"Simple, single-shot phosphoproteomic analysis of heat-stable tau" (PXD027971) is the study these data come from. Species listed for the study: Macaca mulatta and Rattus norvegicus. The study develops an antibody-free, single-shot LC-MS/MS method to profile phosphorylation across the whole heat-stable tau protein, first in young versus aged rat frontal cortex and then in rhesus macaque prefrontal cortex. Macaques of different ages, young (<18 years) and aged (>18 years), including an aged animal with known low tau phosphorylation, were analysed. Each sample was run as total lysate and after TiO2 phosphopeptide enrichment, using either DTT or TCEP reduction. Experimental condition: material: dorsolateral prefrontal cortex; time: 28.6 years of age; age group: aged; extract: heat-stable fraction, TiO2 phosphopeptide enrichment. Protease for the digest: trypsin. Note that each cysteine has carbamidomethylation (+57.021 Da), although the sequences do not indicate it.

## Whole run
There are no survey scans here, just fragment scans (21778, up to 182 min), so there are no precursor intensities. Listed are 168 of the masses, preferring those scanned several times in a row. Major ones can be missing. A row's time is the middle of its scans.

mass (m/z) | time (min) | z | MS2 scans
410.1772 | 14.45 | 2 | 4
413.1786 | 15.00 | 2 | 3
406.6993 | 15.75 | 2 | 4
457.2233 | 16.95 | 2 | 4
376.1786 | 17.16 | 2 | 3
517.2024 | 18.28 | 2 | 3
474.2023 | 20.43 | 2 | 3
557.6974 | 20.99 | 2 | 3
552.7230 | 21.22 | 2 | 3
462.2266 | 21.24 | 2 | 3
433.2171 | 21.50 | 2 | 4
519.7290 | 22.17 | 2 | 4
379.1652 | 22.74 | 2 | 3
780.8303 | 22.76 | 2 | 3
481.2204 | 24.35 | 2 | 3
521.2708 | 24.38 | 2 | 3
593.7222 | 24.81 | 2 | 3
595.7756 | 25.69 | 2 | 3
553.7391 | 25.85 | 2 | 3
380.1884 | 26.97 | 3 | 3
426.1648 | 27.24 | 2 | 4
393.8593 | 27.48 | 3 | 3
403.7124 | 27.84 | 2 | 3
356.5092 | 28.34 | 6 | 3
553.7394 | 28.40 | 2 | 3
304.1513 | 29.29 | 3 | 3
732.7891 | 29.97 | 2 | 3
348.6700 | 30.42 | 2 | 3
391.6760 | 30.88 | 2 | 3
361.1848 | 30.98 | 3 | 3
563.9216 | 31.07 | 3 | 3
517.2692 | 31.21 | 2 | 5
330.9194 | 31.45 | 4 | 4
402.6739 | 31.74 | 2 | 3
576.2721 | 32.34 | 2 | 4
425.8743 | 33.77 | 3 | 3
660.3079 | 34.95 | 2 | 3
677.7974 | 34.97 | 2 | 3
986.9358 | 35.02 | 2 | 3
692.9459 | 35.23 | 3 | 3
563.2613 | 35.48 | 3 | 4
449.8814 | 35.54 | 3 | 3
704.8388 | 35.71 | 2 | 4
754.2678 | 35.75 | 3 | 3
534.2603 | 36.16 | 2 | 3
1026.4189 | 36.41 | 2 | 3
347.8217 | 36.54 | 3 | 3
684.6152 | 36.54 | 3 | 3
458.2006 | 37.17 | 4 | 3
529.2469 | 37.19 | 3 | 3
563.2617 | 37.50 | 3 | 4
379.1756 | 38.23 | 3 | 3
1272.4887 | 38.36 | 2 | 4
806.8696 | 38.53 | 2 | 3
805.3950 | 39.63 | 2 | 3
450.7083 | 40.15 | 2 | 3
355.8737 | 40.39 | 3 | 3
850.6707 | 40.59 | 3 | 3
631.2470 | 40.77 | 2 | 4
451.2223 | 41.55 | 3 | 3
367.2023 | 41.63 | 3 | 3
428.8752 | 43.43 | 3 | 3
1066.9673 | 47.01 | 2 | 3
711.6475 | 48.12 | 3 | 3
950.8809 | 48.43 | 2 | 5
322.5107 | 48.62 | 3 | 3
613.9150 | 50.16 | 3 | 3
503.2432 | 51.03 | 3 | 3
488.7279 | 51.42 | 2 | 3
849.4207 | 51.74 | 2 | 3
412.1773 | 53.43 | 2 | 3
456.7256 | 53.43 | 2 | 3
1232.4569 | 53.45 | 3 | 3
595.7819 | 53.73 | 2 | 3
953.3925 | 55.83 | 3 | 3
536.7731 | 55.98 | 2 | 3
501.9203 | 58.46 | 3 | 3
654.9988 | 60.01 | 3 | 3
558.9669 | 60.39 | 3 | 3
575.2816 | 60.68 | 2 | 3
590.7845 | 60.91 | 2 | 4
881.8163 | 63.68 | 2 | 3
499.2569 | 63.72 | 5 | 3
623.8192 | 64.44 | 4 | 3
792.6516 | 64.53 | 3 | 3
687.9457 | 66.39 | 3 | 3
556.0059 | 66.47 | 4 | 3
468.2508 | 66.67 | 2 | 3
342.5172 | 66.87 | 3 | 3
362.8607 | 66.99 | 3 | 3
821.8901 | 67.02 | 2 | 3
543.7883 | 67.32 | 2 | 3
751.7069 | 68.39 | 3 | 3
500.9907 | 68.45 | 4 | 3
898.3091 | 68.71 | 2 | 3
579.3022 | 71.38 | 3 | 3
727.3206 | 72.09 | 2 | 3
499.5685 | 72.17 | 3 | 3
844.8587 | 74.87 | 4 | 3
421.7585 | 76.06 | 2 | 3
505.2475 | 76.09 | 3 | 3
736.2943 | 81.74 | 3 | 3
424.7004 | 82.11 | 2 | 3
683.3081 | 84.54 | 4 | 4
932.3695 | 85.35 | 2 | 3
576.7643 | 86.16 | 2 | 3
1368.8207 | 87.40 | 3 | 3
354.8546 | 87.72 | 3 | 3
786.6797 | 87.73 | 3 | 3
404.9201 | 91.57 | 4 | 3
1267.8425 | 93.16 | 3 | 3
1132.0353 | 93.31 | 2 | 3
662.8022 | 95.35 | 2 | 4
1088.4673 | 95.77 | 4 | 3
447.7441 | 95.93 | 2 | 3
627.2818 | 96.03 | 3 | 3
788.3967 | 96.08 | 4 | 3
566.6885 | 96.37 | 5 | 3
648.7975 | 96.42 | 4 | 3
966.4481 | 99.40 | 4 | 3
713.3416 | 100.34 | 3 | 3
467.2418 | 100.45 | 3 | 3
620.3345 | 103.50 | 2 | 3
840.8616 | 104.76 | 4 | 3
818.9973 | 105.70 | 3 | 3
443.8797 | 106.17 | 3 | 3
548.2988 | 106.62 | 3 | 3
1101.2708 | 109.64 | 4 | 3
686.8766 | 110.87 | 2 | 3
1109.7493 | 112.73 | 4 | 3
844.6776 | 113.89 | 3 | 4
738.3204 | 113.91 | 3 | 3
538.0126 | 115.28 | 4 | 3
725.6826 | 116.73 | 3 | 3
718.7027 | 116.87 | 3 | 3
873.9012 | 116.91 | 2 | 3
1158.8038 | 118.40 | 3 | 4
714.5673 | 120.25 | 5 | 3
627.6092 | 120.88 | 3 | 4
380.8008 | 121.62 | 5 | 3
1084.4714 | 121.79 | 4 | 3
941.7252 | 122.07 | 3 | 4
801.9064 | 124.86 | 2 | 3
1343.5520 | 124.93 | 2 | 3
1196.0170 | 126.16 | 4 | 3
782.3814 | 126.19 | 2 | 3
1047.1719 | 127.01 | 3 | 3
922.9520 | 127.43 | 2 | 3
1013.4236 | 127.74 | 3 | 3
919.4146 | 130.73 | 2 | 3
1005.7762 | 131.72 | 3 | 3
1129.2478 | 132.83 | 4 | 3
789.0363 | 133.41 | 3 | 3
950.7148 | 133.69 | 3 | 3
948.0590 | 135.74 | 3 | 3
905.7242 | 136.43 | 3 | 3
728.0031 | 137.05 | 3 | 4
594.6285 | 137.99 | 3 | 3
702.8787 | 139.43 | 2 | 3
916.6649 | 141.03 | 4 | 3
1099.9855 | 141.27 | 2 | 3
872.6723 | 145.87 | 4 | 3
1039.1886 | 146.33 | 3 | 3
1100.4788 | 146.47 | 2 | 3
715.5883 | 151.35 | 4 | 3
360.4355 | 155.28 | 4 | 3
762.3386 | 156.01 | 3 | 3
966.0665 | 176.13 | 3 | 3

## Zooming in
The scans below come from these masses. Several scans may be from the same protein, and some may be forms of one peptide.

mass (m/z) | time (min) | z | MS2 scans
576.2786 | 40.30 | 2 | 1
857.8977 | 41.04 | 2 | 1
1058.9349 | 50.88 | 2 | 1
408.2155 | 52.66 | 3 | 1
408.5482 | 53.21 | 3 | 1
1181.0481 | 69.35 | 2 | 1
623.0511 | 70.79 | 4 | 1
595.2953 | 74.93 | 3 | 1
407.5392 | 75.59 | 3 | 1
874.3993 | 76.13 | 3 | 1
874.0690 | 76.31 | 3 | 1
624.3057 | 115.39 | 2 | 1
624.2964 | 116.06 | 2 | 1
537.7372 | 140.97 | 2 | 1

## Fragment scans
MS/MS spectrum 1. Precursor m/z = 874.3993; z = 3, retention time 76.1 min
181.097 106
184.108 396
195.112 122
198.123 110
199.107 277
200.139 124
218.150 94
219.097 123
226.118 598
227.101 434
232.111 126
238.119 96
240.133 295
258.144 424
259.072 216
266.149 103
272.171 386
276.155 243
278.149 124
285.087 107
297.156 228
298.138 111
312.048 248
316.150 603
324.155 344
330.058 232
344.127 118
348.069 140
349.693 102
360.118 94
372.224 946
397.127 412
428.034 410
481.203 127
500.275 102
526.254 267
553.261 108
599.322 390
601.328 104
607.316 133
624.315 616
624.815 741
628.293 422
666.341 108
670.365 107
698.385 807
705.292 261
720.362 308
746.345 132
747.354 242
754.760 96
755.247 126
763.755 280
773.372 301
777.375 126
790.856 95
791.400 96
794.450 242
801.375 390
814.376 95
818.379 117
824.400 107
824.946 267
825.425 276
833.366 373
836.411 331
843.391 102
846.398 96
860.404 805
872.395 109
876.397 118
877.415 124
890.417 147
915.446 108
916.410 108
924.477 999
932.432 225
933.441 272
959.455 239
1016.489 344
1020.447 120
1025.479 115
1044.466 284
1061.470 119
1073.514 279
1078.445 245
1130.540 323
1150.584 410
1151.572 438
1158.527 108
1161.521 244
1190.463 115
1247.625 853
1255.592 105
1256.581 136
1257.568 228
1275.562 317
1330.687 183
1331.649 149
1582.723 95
Best match: Q(+0.98)MTS(+79.97)DSAEKTITPPEPEPTGAPQK
Certainty: 35%
Alternatives: QMTSDS(+79.97)AEKTITPPEPEPTGAPQK as its M+1 isotope (20%); QMTS(+79.97)DSAEKTITPPEPEPTGAPQK as its M+1 isotope (20%); QMTSDSAEKTIT(+79.97)PPEPEPTGAPQK as its M+1 isotope (5%)
Protein: Brain enriched myelin associated protein 1 (EGK_02280, G7N4H9)
Peaks accounted for, assuming the first: GAP internal (226.12) | y2-NH3+ (258.14) | APQ internal (297.16) | PPE internal (324.16) | b3-H2O+ (344.13) | y7++ (349.69) | y3+ (372.22) | b9-H3PO4++ (481.20) | y5+ (500.28) | PEPTGA internal (553.26) | y6+ (601.33) | y12++ (624.32) | y12++ isotope (624.82) | y7+ (698.39) | y9+ (924.48) | b19++ (1061.47) | y21++ (1130.54) | y11+ (1150.58) | y12+ (1247.63) | y13-H2O+ (1330.69) | y13-NH3+ (1331.65)

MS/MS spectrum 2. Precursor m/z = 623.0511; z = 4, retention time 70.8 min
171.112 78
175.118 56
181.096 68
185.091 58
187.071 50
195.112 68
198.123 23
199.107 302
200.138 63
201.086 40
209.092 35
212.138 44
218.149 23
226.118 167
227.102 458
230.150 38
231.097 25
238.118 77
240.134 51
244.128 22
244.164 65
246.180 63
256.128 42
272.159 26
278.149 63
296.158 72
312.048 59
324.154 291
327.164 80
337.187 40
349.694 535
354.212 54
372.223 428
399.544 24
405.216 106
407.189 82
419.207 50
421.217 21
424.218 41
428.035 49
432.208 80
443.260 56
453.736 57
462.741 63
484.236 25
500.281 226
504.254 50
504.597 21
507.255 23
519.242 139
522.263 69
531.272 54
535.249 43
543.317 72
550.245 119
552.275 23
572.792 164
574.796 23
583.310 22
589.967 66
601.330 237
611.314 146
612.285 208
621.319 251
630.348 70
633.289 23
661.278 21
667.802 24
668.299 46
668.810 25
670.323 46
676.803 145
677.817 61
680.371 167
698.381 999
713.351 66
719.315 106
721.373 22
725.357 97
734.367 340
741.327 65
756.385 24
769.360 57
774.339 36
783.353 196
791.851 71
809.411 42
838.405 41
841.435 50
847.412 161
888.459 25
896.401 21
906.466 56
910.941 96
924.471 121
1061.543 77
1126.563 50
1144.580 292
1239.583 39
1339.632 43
Best match: KTSDSAEKTIT(+79.97)PPEPEPTGAPQK
Certainty: 98%
Alternatives: none close
Protein: a variant or close relative of Brain enriched myelin associated protein 1 (EGK_02280, G7N4H9)
Peaks accounted for: PT-CO internal (171.11) | PT-H2O internal (181.10) | PP internal (195.11) | PQ-CO internal (198.12) | PT internal (199.11) | AE internal (201.09) | PE-H2O internal (209.09) | b2-H2O+ (212.14) | PQ internal (226.12) | PE internal (227.10) | b2+ (230.15) | PTG-H2O internal (238.12) | PTG internal (256.13) | PPE internal (324.15) | PTGA internal (327.16) | y7++ (349.69) | y3-H2O+ (354.21) | y3+ (372.22) | PTGAP internal (424.22) | b4+ (432.21) | y4+ (443.26) | y9-H2O++ (453.74) | y9++ (462.74) | y5+ (500.28) | b5+ (519.24) | b10-H2O++ (522.26) | b10++ (531.27) | PPEPE internal (550.25) | PTGAPQ internal (552.28) | b11-H3PO4++ (572.79) | y6-H2O+ (583.31) | y6+ (601.33) | b12-H3PO4++ (621.32) | y7-H2O+ (680.37) | y7+ (698.38) | b7+ (719.32) | b14-H3PO4++ (734.37) | b14-H2O++ (774.34) | b14++ (783.35) | y8-H2O+ (809.41) | b8+ (847.41) | b16++ (896.40) | y9-H2O+ (906.47) | y9+ (924.47) | b10+ (1061.54) | b11-H3PO4+ (1144.58)

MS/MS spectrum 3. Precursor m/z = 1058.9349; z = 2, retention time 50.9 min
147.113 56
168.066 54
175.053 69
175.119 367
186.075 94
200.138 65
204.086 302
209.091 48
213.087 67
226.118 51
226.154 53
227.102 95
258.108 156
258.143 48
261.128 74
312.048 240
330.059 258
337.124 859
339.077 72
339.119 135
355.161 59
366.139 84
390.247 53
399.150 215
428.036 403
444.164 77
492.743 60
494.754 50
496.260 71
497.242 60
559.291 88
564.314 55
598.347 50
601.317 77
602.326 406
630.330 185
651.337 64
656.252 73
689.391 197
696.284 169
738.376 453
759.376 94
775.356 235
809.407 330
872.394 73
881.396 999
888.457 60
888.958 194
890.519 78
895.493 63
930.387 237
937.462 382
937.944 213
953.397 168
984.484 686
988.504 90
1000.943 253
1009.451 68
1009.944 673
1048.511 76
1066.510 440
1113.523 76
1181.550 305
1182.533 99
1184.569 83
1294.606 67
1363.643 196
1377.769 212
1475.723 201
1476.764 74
Best match: AGEPDGES(+79.97)LDEQASSSSSKR
Certainty: 99%
Alternatives: none close
Protein: CDC42 effector protein 4 (CDC42EP4, F7F354)
Peaks accounted for: y1+ (175.12) | EP-H2O internal (209.09) | PD internal (213.09) | EP internal (227.10) | b3+ (258.11) | b4+ (355.16) | y3+ (390.25) | GEPD internal (399.15) | y5+ (564.31) | y6+ (651.34) | b7+ (656.25) | y7+ (738.38) | y15-H3PO4++ (775.36) | y8+ (809.41) | y17-H3PO4++ (881.40) | y17++ (930.39) | y9+ (937.46) | b10-H3PO4+ (953.40) | precursor-H3PO4++ (1009.94) | y10-H2O+ (1048.51) | y10+ (1066.51) | y11+ (1181.55) | y12+ (1294.61) | y13-H3PO4+ (1363.64)

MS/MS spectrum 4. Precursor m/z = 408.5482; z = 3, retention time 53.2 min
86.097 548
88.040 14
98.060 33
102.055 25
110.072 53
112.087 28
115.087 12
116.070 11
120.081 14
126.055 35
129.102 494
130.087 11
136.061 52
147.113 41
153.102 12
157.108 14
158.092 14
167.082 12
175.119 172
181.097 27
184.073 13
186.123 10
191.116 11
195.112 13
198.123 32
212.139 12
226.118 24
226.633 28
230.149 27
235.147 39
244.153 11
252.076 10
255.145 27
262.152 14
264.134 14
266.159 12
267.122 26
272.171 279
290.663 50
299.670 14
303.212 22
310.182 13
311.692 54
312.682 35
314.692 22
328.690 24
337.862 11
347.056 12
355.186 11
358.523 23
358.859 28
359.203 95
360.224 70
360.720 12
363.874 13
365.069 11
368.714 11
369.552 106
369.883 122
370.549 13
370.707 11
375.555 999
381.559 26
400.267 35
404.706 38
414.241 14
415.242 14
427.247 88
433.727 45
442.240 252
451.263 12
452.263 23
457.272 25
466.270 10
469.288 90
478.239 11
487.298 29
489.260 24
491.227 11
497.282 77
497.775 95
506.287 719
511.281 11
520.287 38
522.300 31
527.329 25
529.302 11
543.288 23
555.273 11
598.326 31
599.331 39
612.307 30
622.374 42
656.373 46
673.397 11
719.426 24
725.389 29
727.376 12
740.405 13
Best match: LKREES(+79.97)KPR as its M+1 isotope
Certainty: 99%
Alternatives: none close
Protein: Brain enriched myelin associated protein 1 (EGK_02280, G7N4H9)
Peaks accounted for: imm(L/I) (86.10) | imm(E) (102.06) | imm(R-NH3) (112.09) | y1-H2O+ (157.11) | y1-NH3+ (158.09) | y1+ (175.12) | y4-H3PO4++ (235.15) | y2-NH3+ (255.15) | y2+ (272.17) | y5-H3PO4++ (299.67) | b5++ (328.69) | precursor-H3PO4+++ (375.56) | y3+ (400.27) | b7-H3PO4++ (427.25) | y7-H3PO4++ (442.24) | y4-H3PO4+ (469.29) | y7++ (491.23) | y8-H3PO4++ (506.29) | b4+ (527.33) | KREE internal (543.29) | y8++ (555.27) | y5-H3PO4+ (598.33) | y5-H3PO4+ isotope (599.33) | b5+ (656.37) | b6-H3PO4+ (725.39) | y6-H3PO4+ (727.38)

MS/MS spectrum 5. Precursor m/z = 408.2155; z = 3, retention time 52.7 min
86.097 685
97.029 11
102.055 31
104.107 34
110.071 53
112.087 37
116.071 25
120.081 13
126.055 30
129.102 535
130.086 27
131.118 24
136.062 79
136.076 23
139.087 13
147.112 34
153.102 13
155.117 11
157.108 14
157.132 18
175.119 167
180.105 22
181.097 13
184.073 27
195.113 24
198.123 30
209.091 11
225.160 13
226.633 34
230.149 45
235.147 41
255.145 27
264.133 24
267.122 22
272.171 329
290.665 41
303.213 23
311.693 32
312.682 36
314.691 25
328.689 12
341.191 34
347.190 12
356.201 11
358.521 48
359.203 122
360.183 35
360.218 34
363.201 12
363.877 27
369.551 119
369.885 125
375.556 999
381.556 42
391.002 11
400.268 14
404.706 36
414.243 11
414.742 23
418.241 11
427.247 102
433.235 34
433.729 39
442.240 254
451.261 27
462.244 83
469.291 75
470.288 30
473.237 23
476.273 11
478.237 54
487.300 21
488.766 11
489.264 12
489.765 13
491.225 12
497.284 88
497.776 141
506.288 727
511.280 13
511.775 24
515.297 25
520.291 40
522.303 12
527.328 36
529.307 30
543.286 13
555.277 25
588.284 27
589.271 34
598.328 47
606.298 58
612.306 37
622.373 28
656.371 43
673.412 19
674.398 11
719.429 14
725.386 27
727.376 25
Best match: LKREES(+79.97)KPR
Certainty: 99%
Alternatives: none close
Protein: Brain enriched myelin associated protein 1 (EGK_02280, G7N4H9)
Peaks accounted for: imm(L/I) (86.10) | imm(E) (102.06) | imm(R-NH3) (112.09) | y1-H2O+ (157.11) | y1+ (175.12) | b2-NH3+ (225.16) | y4-H3PO4++ (235.15) | y2-NH3+ (255.15) | y2+ (272.17) | b5++ (328.69) | b6-H3PO4++ (363.20) | precursor-H3PO4+++ (375.56) | y3+ (400.27) | KRE internal (414.24) | b7-H3PO4++ (427.25) | y7-H3PO4++ (442.24) | y4-H3PO4+ (469.29) | y7++ (491.23) | y8-H3PO4++ (506.29) | b4+ (527.33) | KREE internal (543.29) | y8++ (555.28) | y5-H3PO4+ (598.33) | b5+ (656.37) | y6-H3PO4+ (727.38)

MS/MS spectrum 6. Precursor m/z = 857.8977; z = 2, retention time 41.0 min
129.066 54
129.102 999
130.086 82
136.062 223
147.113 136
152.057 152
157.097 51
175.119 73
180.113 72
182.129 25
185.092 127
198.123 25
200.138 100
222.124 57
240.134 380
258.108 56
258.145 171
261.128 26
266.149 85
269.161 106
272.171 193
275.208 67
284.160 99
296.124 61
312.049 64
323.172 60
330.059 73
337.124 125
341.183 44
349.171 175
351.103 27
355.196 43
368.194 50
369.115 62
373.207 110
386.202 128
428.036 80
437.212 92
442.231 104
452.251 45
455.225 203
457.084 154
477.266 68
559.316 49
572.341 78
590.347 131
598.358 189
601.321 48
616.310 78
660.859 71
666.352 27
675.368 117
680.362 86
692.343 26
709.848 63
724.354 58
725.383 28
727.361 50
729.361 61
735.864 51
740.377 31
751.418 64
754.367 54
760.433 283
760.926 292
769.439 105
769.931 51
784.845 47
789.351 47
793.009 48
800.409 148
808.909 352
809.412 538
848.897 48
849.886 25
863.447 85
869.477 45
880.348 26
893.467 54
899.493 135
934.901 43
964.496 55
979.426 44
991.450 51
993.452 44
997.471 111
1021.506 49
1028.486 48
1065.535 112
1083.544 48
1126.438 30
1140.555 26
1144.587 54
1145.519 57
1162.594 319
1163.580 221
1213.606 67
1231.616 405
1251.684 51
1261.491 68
Best match: GAEKS(+79.97)PTTSADLKSDK
Certainty: 99%
Alternatives: none close
Protein: Brain enriched myelin associated protein 1 (EGK_02280, G7N4H9)
Peaks accounted for: b2+ (129.07) | y1-H2O+ (129.10) | y1-NH3+ (130.09) | y1+ (147.11) | b3+ (258.11) | y3+ (349.17) | b4-H2O+ (368.19) | b4+ (386.20) | b5-H3PO4+ (455.23) | y4+ (477.27) | y5-H2O+ (572.34) | y5+ (590.35) | y12-H3PO4++ (616.31) | y13-H3PO4++ (680.36) | b8-H3PO4+ (754.37) | b15++ (784.85) | precursor-H3PO4++ (808.91) | precursor-H3PO4++ isotope (809.41) | precursor-H2O++ (848.90) | y8+ (863.45) | y9+ (964.50) | y10+ (1065.54) | b12-H3PO4+ (1140.56) | y11-H2O+ (1144.59) | y11+ (1162.59) | y12-H3PO4+ (1231.62)

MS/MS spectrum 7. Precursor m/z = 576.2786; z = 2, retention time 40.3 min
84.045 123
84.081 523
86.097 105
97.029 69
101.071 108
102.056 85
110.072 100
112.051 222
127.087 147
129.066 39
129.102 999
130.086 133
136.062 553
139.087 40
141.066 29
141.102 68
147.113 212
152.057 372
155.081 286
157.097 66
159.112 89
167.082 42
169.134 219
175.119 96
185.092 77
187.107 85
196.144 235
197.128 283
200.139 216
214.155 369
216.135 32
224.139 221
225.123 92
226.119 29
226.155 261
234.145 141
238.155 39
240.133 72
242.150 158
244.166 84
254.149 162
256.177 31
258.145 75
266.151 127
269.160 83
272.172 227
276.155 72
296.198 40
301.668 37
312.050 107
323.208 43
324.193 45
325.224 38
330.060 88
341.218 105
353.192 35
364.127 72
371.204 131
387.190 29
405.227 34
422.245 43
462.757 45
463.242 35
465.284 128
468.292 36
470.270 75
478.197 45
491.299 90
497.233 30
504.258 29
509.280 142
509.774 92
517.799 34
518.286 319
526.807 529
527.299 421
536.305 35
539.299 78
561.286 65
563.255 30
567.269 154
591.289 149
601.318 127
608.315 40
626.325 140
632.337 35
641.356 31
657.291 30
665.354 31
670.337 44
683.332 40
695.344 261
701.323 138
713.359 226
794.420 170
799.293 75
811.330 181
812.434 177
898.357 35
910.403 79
Best match: QLVSSS(+79.97)VHSK
Certainty: 70%
Alternatives: QLVSS(+79.97)SVHSK (20%)
Protein: CDC42 effector protein 4 (CDC42EP4, F7F354)
Peaks accounted for, assuming the first: imm(Q-NH3) (84.05) | imm(K-NH3) (84.08) | imm(L/I) (86.10) | a1+ (101.07) | imm(H) (110.07) | y1-H2O+ (129.10) | y1-NH3+ (130.09) | y1+ (147.11) | a2+ (214.16) | y2-H2O+ (216.14) | b2-H2O+ (224.14) | b2-NH3+ (225.12) | y2+ (234.15) | b2+ (242.15) | b3-H2O+ (323.21) | b3-NH3+ (324.19) | b3+ (341.22) | y3-H2O+ (353.19) | y3+ (371.20) | y4+ (470.27) | y5-H3PO4+ (539.30) | precursor-H2O++ (567.27) | y6-H3PO4+ (626.33) | y7-H3PO4+ (713.36) | y7+ (811.33) | y8-H3PO4+ (812.43) | y8+ (910.40)

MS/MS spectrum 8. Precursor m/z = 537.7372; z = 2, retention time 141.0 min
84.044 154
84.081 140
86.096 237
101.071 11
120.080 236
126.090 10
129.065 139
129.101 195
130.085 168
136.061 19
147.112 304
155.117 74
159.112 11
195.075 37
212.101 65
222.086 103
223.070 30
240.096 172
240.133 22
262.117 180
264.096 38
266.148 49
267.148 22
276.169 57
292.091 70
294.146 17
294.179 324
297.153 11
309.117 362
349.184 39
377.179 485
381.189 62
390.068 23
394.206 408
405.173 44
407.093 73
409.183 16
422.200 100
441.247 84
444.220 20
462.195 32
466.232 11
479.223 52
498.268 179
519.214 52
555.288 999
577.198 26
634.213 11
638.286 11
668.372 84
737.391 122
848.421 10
Best match: (-17.03)-QQS(+79.97)LGGFFK
Certainty: 99%
Alternatives: none close
Protein: Brain enriched myelin associated protein 1 (EGK_02280, G7N4H9)
Peaks accounted for: a1+ (84.04) | imm(K-NH3) (84.08) | imm(L/I) (86.10) | imm(Q) (101.07) | imm(F) (120.08) | y1-H2O+ (129.10) | y1-NH3+ (130.09) | y1+ (147.11) | a2+ (212.10) | b2-H2O+ (222.09) | b2-NH3+ (223.07) | b2+ (240.10) | GGF internal (262.12) | y2-H2O+ (276.17) | y2+ (294.18) | b3-H3PO4+ (309.12) | b3-NH3+ (390.07) | b3+ (407.09) | y7-H2O++ (409.18) | b4-H3PO4+ (422.20) | y3+ (441.25) | b5-H3PO4+ (479.22) | y4+ (498.27) | y5+ (555.29) | b5+ (577.20) | b6+ (634.21) | y6+ (668.37) | y7-H3PO4+ (737.39)

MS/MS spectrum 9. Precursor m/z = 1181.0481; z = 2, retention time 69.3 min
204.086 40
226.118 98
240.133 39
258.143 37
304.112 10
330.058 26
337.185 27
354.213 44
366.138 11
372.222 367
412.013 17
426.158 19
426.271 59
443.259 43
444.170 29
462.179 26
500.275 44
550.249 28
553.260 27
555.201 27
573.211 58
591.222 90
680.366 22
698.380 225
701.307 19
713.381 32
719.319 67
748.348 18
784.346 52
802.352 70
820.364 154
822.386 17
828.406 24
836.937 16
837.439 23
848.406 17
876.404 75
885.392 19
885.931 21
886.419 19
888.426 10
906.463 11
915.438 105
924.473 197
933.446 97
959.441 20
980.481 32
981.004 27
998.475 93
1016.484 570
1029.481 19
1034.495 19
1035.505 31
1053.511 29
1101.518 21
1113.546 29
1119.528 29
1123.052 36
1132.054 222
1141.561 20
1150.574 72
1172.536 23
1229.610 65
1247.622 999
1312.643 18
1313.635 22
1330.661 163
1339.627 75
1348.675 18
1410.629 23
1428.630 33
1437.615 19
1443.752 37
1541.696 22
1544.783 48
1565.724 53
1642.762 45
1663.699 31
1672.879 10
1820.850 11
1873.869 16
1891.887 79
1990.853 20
Against scan 2, the neutral mass is about 128.09 Da lighter. Recurring here: that scan's y3+, y4+, y5+, y7+ and y9+. Shifted by that mass: that scan's b4+ to 304.11 (b3+ here), b7+ to 591.22 (b6+ here), b8+ to 719.32 (b7+ here), b10+ to 933.45 (b9+ here).
Best match: TSDSAEKTIT(+79.97)PPEPEPTGAPQK
Certainty: 99%
Alternatives: none close
Protein: Brain enriched myelin associated protein 1 (EGK_02280, G7N4H9)
Peaks accounted for: PQ internal (226.12) | y2-NH3+ (258.14) | b3+ (304.11) | y3-H2O+ (354.21) | y3+ (372.22) | y4+ (443.26) | b5-H2O+ (444.17) | b5+ (462.18) | y5+ (500.28) | PPEPE internal (550.25) | PEPTGA internal (553.26) | b6-H2O+ (573.21) | b6+ (591.22) | y7-H2O+ (680.37) | y7+ (698.38) | b7-H2O+ (701.31) | b7+ (719.32) | b8-H2O+ (802.35) | b8+ (820.36) | y16-H3PO4++ (836.94) | y16-H3PO4++ isotope (837.44) | y16++ (885.93) | y9-H2O+ (906.46) | b9-H2O+ (915.44) | y9+ (924.47) | b9+ (933.45) | b10-H3PO4+ (1016.48) | y19++ (1029.48) | y10-H2O+ (1035.51) | y10+ (1053.51) | b11-H3PO4+ (1113.55) | precursor-H3PO4++ (1132.05) | y11+ (1150.57) | precursor-NH3++ (1172.54) | y12-H2O+ (1229.61) | y12+ (1247.62) | y13-H3PO4+ (1330.66) | b13-H3PO4+ (1339.63) | y13-H2O+ (1410.63) | y13+ (1428.63) | b13+ (1437.62) | y14-H3PO4+ (1443.75) | y15-H3PO4+ (1544.78) | b15-H3PO4+ (1565.72) | y15+ (1642.76) | b15+ (1663.70) | y16-H3PO4+ (1672.88) | b18-H3PO4+ (1820.85) | b19-H3PO4+ (1891.89)

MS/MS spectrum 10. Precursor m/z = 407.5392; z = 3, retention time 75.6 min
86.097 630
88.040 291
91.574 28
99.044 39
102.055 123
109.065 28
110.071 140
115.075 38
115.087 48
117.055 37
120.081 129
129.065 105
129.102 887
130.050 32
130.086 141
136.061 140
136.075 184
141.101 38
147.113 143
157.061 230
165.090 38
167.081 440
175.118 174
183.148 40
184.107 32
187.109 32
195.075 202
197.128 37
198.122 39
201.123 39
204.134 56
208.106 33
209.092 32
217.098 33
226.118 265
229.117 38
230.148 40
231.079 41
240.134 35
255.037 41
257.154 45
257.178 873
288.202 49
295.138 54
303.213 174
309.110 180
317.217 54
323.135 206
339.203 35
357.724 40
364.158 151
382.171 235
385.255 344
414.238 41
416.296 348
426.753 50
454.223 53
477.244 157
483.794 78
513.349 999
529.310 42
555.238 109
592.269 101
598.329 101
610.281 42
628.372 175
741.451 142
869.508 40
Best match: SS(+79.97)PQLDPLRK
Certainty: 65%
Alternatives: S(+79.97)SPQLDPLRK (35%)
Protein: LSM14A mRNA processing body assembly factor (LSM14A, A0A1D5R7S2)
Peaks accounted for, assuming the first: imm(L/I) (86.10) | imm(D) (88.04) | y1-H2O+ (129.10) | y1-NH3+ (130.09) | y1+ (147.11) | b2-H3PO4+ (157.06) | PQ-CO internal (198.12) | LD-CO internal (201.12) | PQ internal (226.12) | LD internal (229.12) | b2+ (255.04) | y4++ (257.18) | y2+ (303.21) | PQL internal (339.20) | b4-H3PO4+ (382.17) | y3+ (416.30) | y7-NH3++ (426.75) | y8++ (483.79) | y4+ (513.35) | b6-H3PO4+ (610.28) | y5+ (628.37) | y6+ (741.45) | y7+ (869.51)

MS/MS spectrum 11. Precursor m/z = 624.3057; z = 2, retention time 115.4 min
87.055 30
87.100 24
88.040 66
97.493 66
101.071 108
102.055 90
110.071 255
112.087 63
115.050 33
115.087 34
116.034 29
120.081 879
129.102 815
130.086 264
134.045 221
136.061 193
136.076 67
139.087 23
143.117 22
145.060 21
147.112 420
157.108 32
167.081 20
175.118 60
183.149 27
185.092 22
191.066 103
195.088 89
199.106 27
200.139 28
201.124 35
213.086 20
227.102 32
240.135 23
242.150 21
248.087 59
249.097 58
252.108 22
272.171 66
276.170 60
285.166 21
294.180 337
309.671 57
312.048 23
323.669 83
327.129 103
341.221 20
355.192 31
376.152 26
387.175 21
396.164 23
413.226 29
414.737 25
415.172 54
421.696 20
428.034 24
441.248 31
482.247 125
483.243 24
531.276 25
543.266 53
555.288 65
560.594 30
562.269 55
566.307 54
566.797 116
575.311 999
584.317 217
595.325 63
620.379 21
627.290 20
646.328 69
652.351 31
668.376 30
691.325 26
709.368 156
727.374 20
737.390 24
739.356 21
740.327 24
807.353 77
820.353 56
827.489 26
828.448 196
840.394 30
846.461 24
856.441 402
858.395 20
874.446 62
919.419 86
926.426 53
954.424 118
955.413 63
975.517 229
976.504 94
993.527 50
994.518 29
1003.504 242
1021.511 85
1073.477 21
Against scan 8, the neutral mass is about 173.14 Da heavier. Shared peaks include that scan's y1+, y2+, y3+, y5+ and y6+. Shifted by that mass: scan 8's b2+ to 413.23 (b3+ here), b6+ to 807.35 (b7+ here).
Best match: RQQS(+79.97)LGGFFK
Certainty: 90%
Alternatives: none close
Protein: Brain enriched myelin associated protein 1 (EGK_02280, G7N4H9)
Peaks accounted for: GG-CO internal (87.06) | imm(Q) (101.07) | imm(R-NH3) (112.09) | GG internal (115.05) | imm(F) (120.08) | y1-H2O+ (129.10) | y1-NH3+ (130.09) | y1+ (147.11) | y2-H2O+ (276.17) | b2+ (285.17) | y2+ (294.18) | b7-H3PO4++ (355.19) | b3+ (413.23) | y3+ (441.25) | b4-H3PO4+ (482.25) | y5+ (555.29) | precursor-H3PO4++ (575.31) | b5-H3PO4+ (595.33) | b6-H3PO4+ (652.35) | y6+ (668.38) | b7-H3PO4+ (709.37) | y7-H3PO4+ (737.39) | b7+ (807.35) | b8-H3PO4+ (856.44) | a8+ (926.43) | b8+ (954.42) | b9-H3PO4+ (1003.50) | y9-H2O+ (1073.48)

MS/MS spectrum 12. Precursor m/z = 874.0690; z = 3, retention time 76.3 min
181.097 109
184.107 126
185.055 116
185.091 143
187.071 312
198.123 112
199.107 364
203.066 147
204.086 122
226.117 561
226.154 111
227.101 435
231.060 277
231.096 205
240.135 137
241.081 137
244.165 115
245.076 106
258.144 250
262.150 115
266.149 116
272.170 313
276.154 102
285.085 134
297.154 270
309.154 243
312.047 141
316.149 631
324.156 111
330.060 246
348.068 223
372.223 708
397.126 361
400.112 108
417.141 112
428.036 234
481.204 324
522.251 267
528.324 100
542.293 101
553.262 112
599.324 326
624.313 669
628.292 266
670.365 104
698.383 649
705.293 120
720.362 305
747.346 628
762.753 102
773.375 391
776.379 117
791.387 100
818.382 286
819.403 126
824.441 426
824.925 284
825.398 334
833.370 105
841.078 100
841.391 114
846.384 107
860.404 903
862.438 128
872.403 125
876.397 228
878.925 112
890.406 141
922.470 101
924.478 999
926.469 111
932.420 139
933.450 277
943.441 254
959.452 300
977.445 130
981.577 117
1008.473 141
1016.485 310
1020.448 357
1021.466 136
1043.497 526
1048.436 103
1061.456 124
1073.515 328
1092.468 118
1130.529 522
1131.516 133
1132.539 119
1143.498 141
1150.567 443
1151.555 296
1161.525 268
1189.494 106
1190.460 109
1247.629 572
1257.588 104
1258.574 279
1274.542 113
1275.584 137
Best match: QMTSDS(+79.97)AEKTITPPEPEPTGAPQK
Certainty: 35%
Alternatives: QMTS(+79.97)DSAEKTITPPEPEPTGAPQK (25%); QMT(+79.97)SDSAEKTITPPEPEPTGAPQK (5%); QMTSDSAEKT(+79.97)ITPPEPEPTGAPQK (5%)
Protein: Brain enriched myelin associated protein 1 (EGK_02280, G7N4H9), if the peptide is right
Peaks accounted for, assuming the first: GAP internal (226.12) | y2-NH3+ (258.14) | APQ internal (297.15) | PPE internal (324.16) | y3+ (372.22) | PEPTGA internal (553.26) | y12++ (624.31) | y7+ (698.38) | y9+ (924.48) | b10-H3PO4+ (1061.46) | y21++ (1130.53) | y11+ (1150.57) | y12+ (1247.63) | b12-H3PO4+ (1275.58)

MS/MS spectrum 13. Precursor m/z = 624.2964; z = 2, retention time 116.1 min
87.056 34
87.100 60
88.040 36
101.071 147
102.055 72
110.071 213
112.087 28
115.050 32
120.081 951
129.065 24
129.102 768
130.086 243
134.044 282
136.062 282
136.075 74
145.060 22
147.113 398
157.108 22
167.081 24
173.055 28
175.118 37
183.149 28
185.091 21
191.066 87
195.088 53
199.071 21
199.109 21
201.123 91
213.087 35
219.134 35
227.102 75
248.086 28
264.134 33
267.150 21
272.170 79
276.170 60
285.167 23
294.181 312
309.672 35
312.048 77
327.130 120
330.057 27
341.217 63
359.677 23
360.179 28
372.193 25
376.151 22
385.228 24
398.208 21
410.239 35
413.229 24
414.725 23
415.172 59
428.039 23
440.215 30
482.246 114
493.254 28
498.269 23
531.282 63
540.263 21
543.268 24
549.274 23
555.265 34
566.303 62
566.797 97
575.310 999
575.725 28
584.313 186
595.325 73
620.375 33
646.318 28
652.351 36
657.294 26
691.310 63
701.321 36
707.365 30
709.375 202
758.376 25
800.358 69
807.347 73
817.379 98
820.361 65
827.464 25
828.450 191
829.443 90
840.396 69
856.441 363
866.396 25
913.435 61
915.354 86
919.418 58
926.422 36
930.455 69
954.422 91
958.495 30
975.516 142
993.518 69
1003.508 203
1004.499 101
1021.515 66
Same precursor as scan 11. Shared peaks include that scan's b2+, b3+, b7+, b8+, y1+ and y2+.
Best match: RQQS(+79.97)LGGFFK
Certainty: 90%
Alternatives: none close
Protein: Brain enriched myelin associated protein 1 (EGK_02280, G7N4H9)
Peaks accounted for: GG-CO internal (87.06) | imm(Q) (101.07) | imm(R-NH3) (112.09) | GG internal (115.05) | imm(F) (120.08) | y1-H2O+ (129.10) | y1-NH3+ (130.09) | y1+ (147.11) | y2-H2O+ (276.17) | b2+ (285.17) | y2+ (294.18) | a3+ (385.23) | b3+ (413.23) | b4-H3PO4+ (482.25) | y4+ (498.27) | precursor-H3PO4++ (575.31) | b5-H3PO4+ (595.33) | b6-H3PO4+ (652.35) | b7-H3PO4+ (709.38) | b7+ (807.35) | b8-H3PO4+ (856.44) | a8+ (926.42) | b8+ (954.42) | y9-H3PO4+ (993.52) | b9-H3PO4+ (1003.51)

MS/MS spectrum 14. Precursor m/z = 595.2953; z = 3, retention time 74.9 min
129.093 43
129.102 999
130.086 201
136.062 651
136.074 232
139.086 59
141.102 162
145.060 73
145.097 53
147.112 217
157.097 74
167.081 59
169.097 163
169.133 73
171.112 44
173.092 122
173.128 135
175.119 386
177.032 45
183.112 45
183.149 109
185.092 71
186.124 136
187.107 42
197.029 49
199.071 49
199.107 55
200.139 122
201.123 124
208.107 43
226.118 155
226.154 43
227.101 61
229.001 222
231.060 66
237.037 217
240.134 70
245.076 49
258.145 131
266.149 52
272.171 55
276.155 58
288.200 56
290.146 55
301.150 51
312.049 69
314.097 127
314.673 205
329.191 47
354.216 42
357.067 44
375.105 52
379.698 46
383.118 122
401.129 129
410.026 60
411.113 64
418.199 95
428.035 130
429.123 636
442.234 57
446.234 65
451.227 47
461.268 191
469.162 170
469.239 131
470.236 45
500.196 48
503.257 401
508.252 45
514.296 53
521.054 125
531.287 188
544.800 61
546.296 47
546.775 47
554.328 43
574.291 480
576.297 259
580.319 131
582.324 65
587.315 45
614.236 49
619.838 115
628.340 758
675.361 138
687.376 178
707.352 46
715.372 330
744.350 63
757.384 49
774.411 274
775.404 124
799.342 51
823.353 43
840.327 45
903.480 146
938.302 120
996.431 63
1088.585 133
Best match: (-17.03)-QSDDVPAGKDIVDGKEK
Certainty: 99%
Alternatives: none close
Protein: Brain enriched myelin associated protein 1 (EGK_02280, G7N4H9)
Peaks accounted for: y1-H2O+ (129.10) | y1-NH3+ (130.09) | y1+ (147.11) | b2+ (199.07) | PAG internal (226.12) | y2-H2O+ (258.15) | y2+ (276.16) | GKD internal (301.15) | b3+ (314.10) | PAGK internal (354.22) | a4+ (401.13) | b4-H2O+ (411.11) | b4+ (429.12) | y4+ (461.27) | PAGKD internal (469.24) | y10++ (544.80) | y5+ (576.30) | y11++ (580.32) | PAGKDI internal (582.32) | y12-H2O++ (619.84) | y6+ (675.36) | y8+ (903.48) | b10+ (996.43) | y10+ (1088.59)

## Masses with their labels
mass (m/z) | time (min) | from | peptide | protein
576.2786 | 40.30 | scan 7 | QLVSSS(+79.97)VHSK (site uncertain) | CDC42EP4
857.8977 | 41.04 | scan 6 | GAEKS(+79.97)PTTSADLKSDK | Brain enriched myelin associated protein 1 (G7N4H9)
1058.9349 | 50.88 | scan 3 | AGEPDGES(+79.97)LDEQASSSSSKR | CDC42EP4
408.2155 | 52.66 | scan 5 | LKREES(+79.97)KPR | Brain enriched myelin associated protein 1 (G7N4H9)
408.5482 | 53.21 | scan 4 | LKREES(+79.97)KPR as its M+1 isotope | Brain enriched myelin associated protein 1 (G7N4H9)
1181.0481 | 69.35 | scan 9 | TSDSAEKTIT(+79.97)PPEPEPTGAPQK | Brain enriched myelin associated protein 1 (G7N4H9)
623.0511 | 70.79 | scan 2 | KTSDSAEKTIT(+79.97)PPEPEPTGAPQK | a variant or close relative of Brain enriched myelin associated protein 1 (G7N4H9)
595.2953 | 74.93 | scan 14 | (-17.03)-QSDDVPAGKDIVDGKEK | Brain enriched myelin associated protein 1 (G7N4H9)
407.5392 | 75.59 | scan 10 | SS(+79.97)PQLDPLRK (site uncertain) | LSM14A
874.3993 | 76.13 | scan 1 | Q(+0.98)MTS(+79.97)DSAEKTITPPEPEPTGAPQK (modification uncertain) | Brain enriched myelin associated protein 1 (G7N4H9)
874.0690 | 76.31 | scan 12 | QMTSDS(+79.97)AEKTITPPEPEPTGAPQK (only a guess) | Brain enriched myelin associated protein 1 (G7N4H9), if the peptide is right
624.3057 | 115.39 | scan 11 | RQQS(+79.97)LGGFFK | Brain enriched myelin associated protein 1 (G7N4H9)
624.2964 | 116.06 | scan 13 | RQQS(+79.97)LGGFFK | Brain enriched myelin associated protein 1 (G7N4H9)
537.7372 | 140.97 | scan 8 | (-17.03)-QQS(+79.97)LGGFFK | Brain enriched myelin associated protein 1 (G7N4H9)

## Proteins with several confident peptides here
- Scans 1, 2, 4, 5, 6, 8, 9, 11, 13 and 14: 8 peptides of Brain enriched myelin associated protein 1 (EGK_02280, G7N4H9) or of its close relatives. Scan 12 may belong here too.
- Scans 3 and 7: 2 peptides of CDC42 effector protein 4 (CDC42EP4, F7F354). These scans cover residues 6-15 and 57-76 of its 356 residues.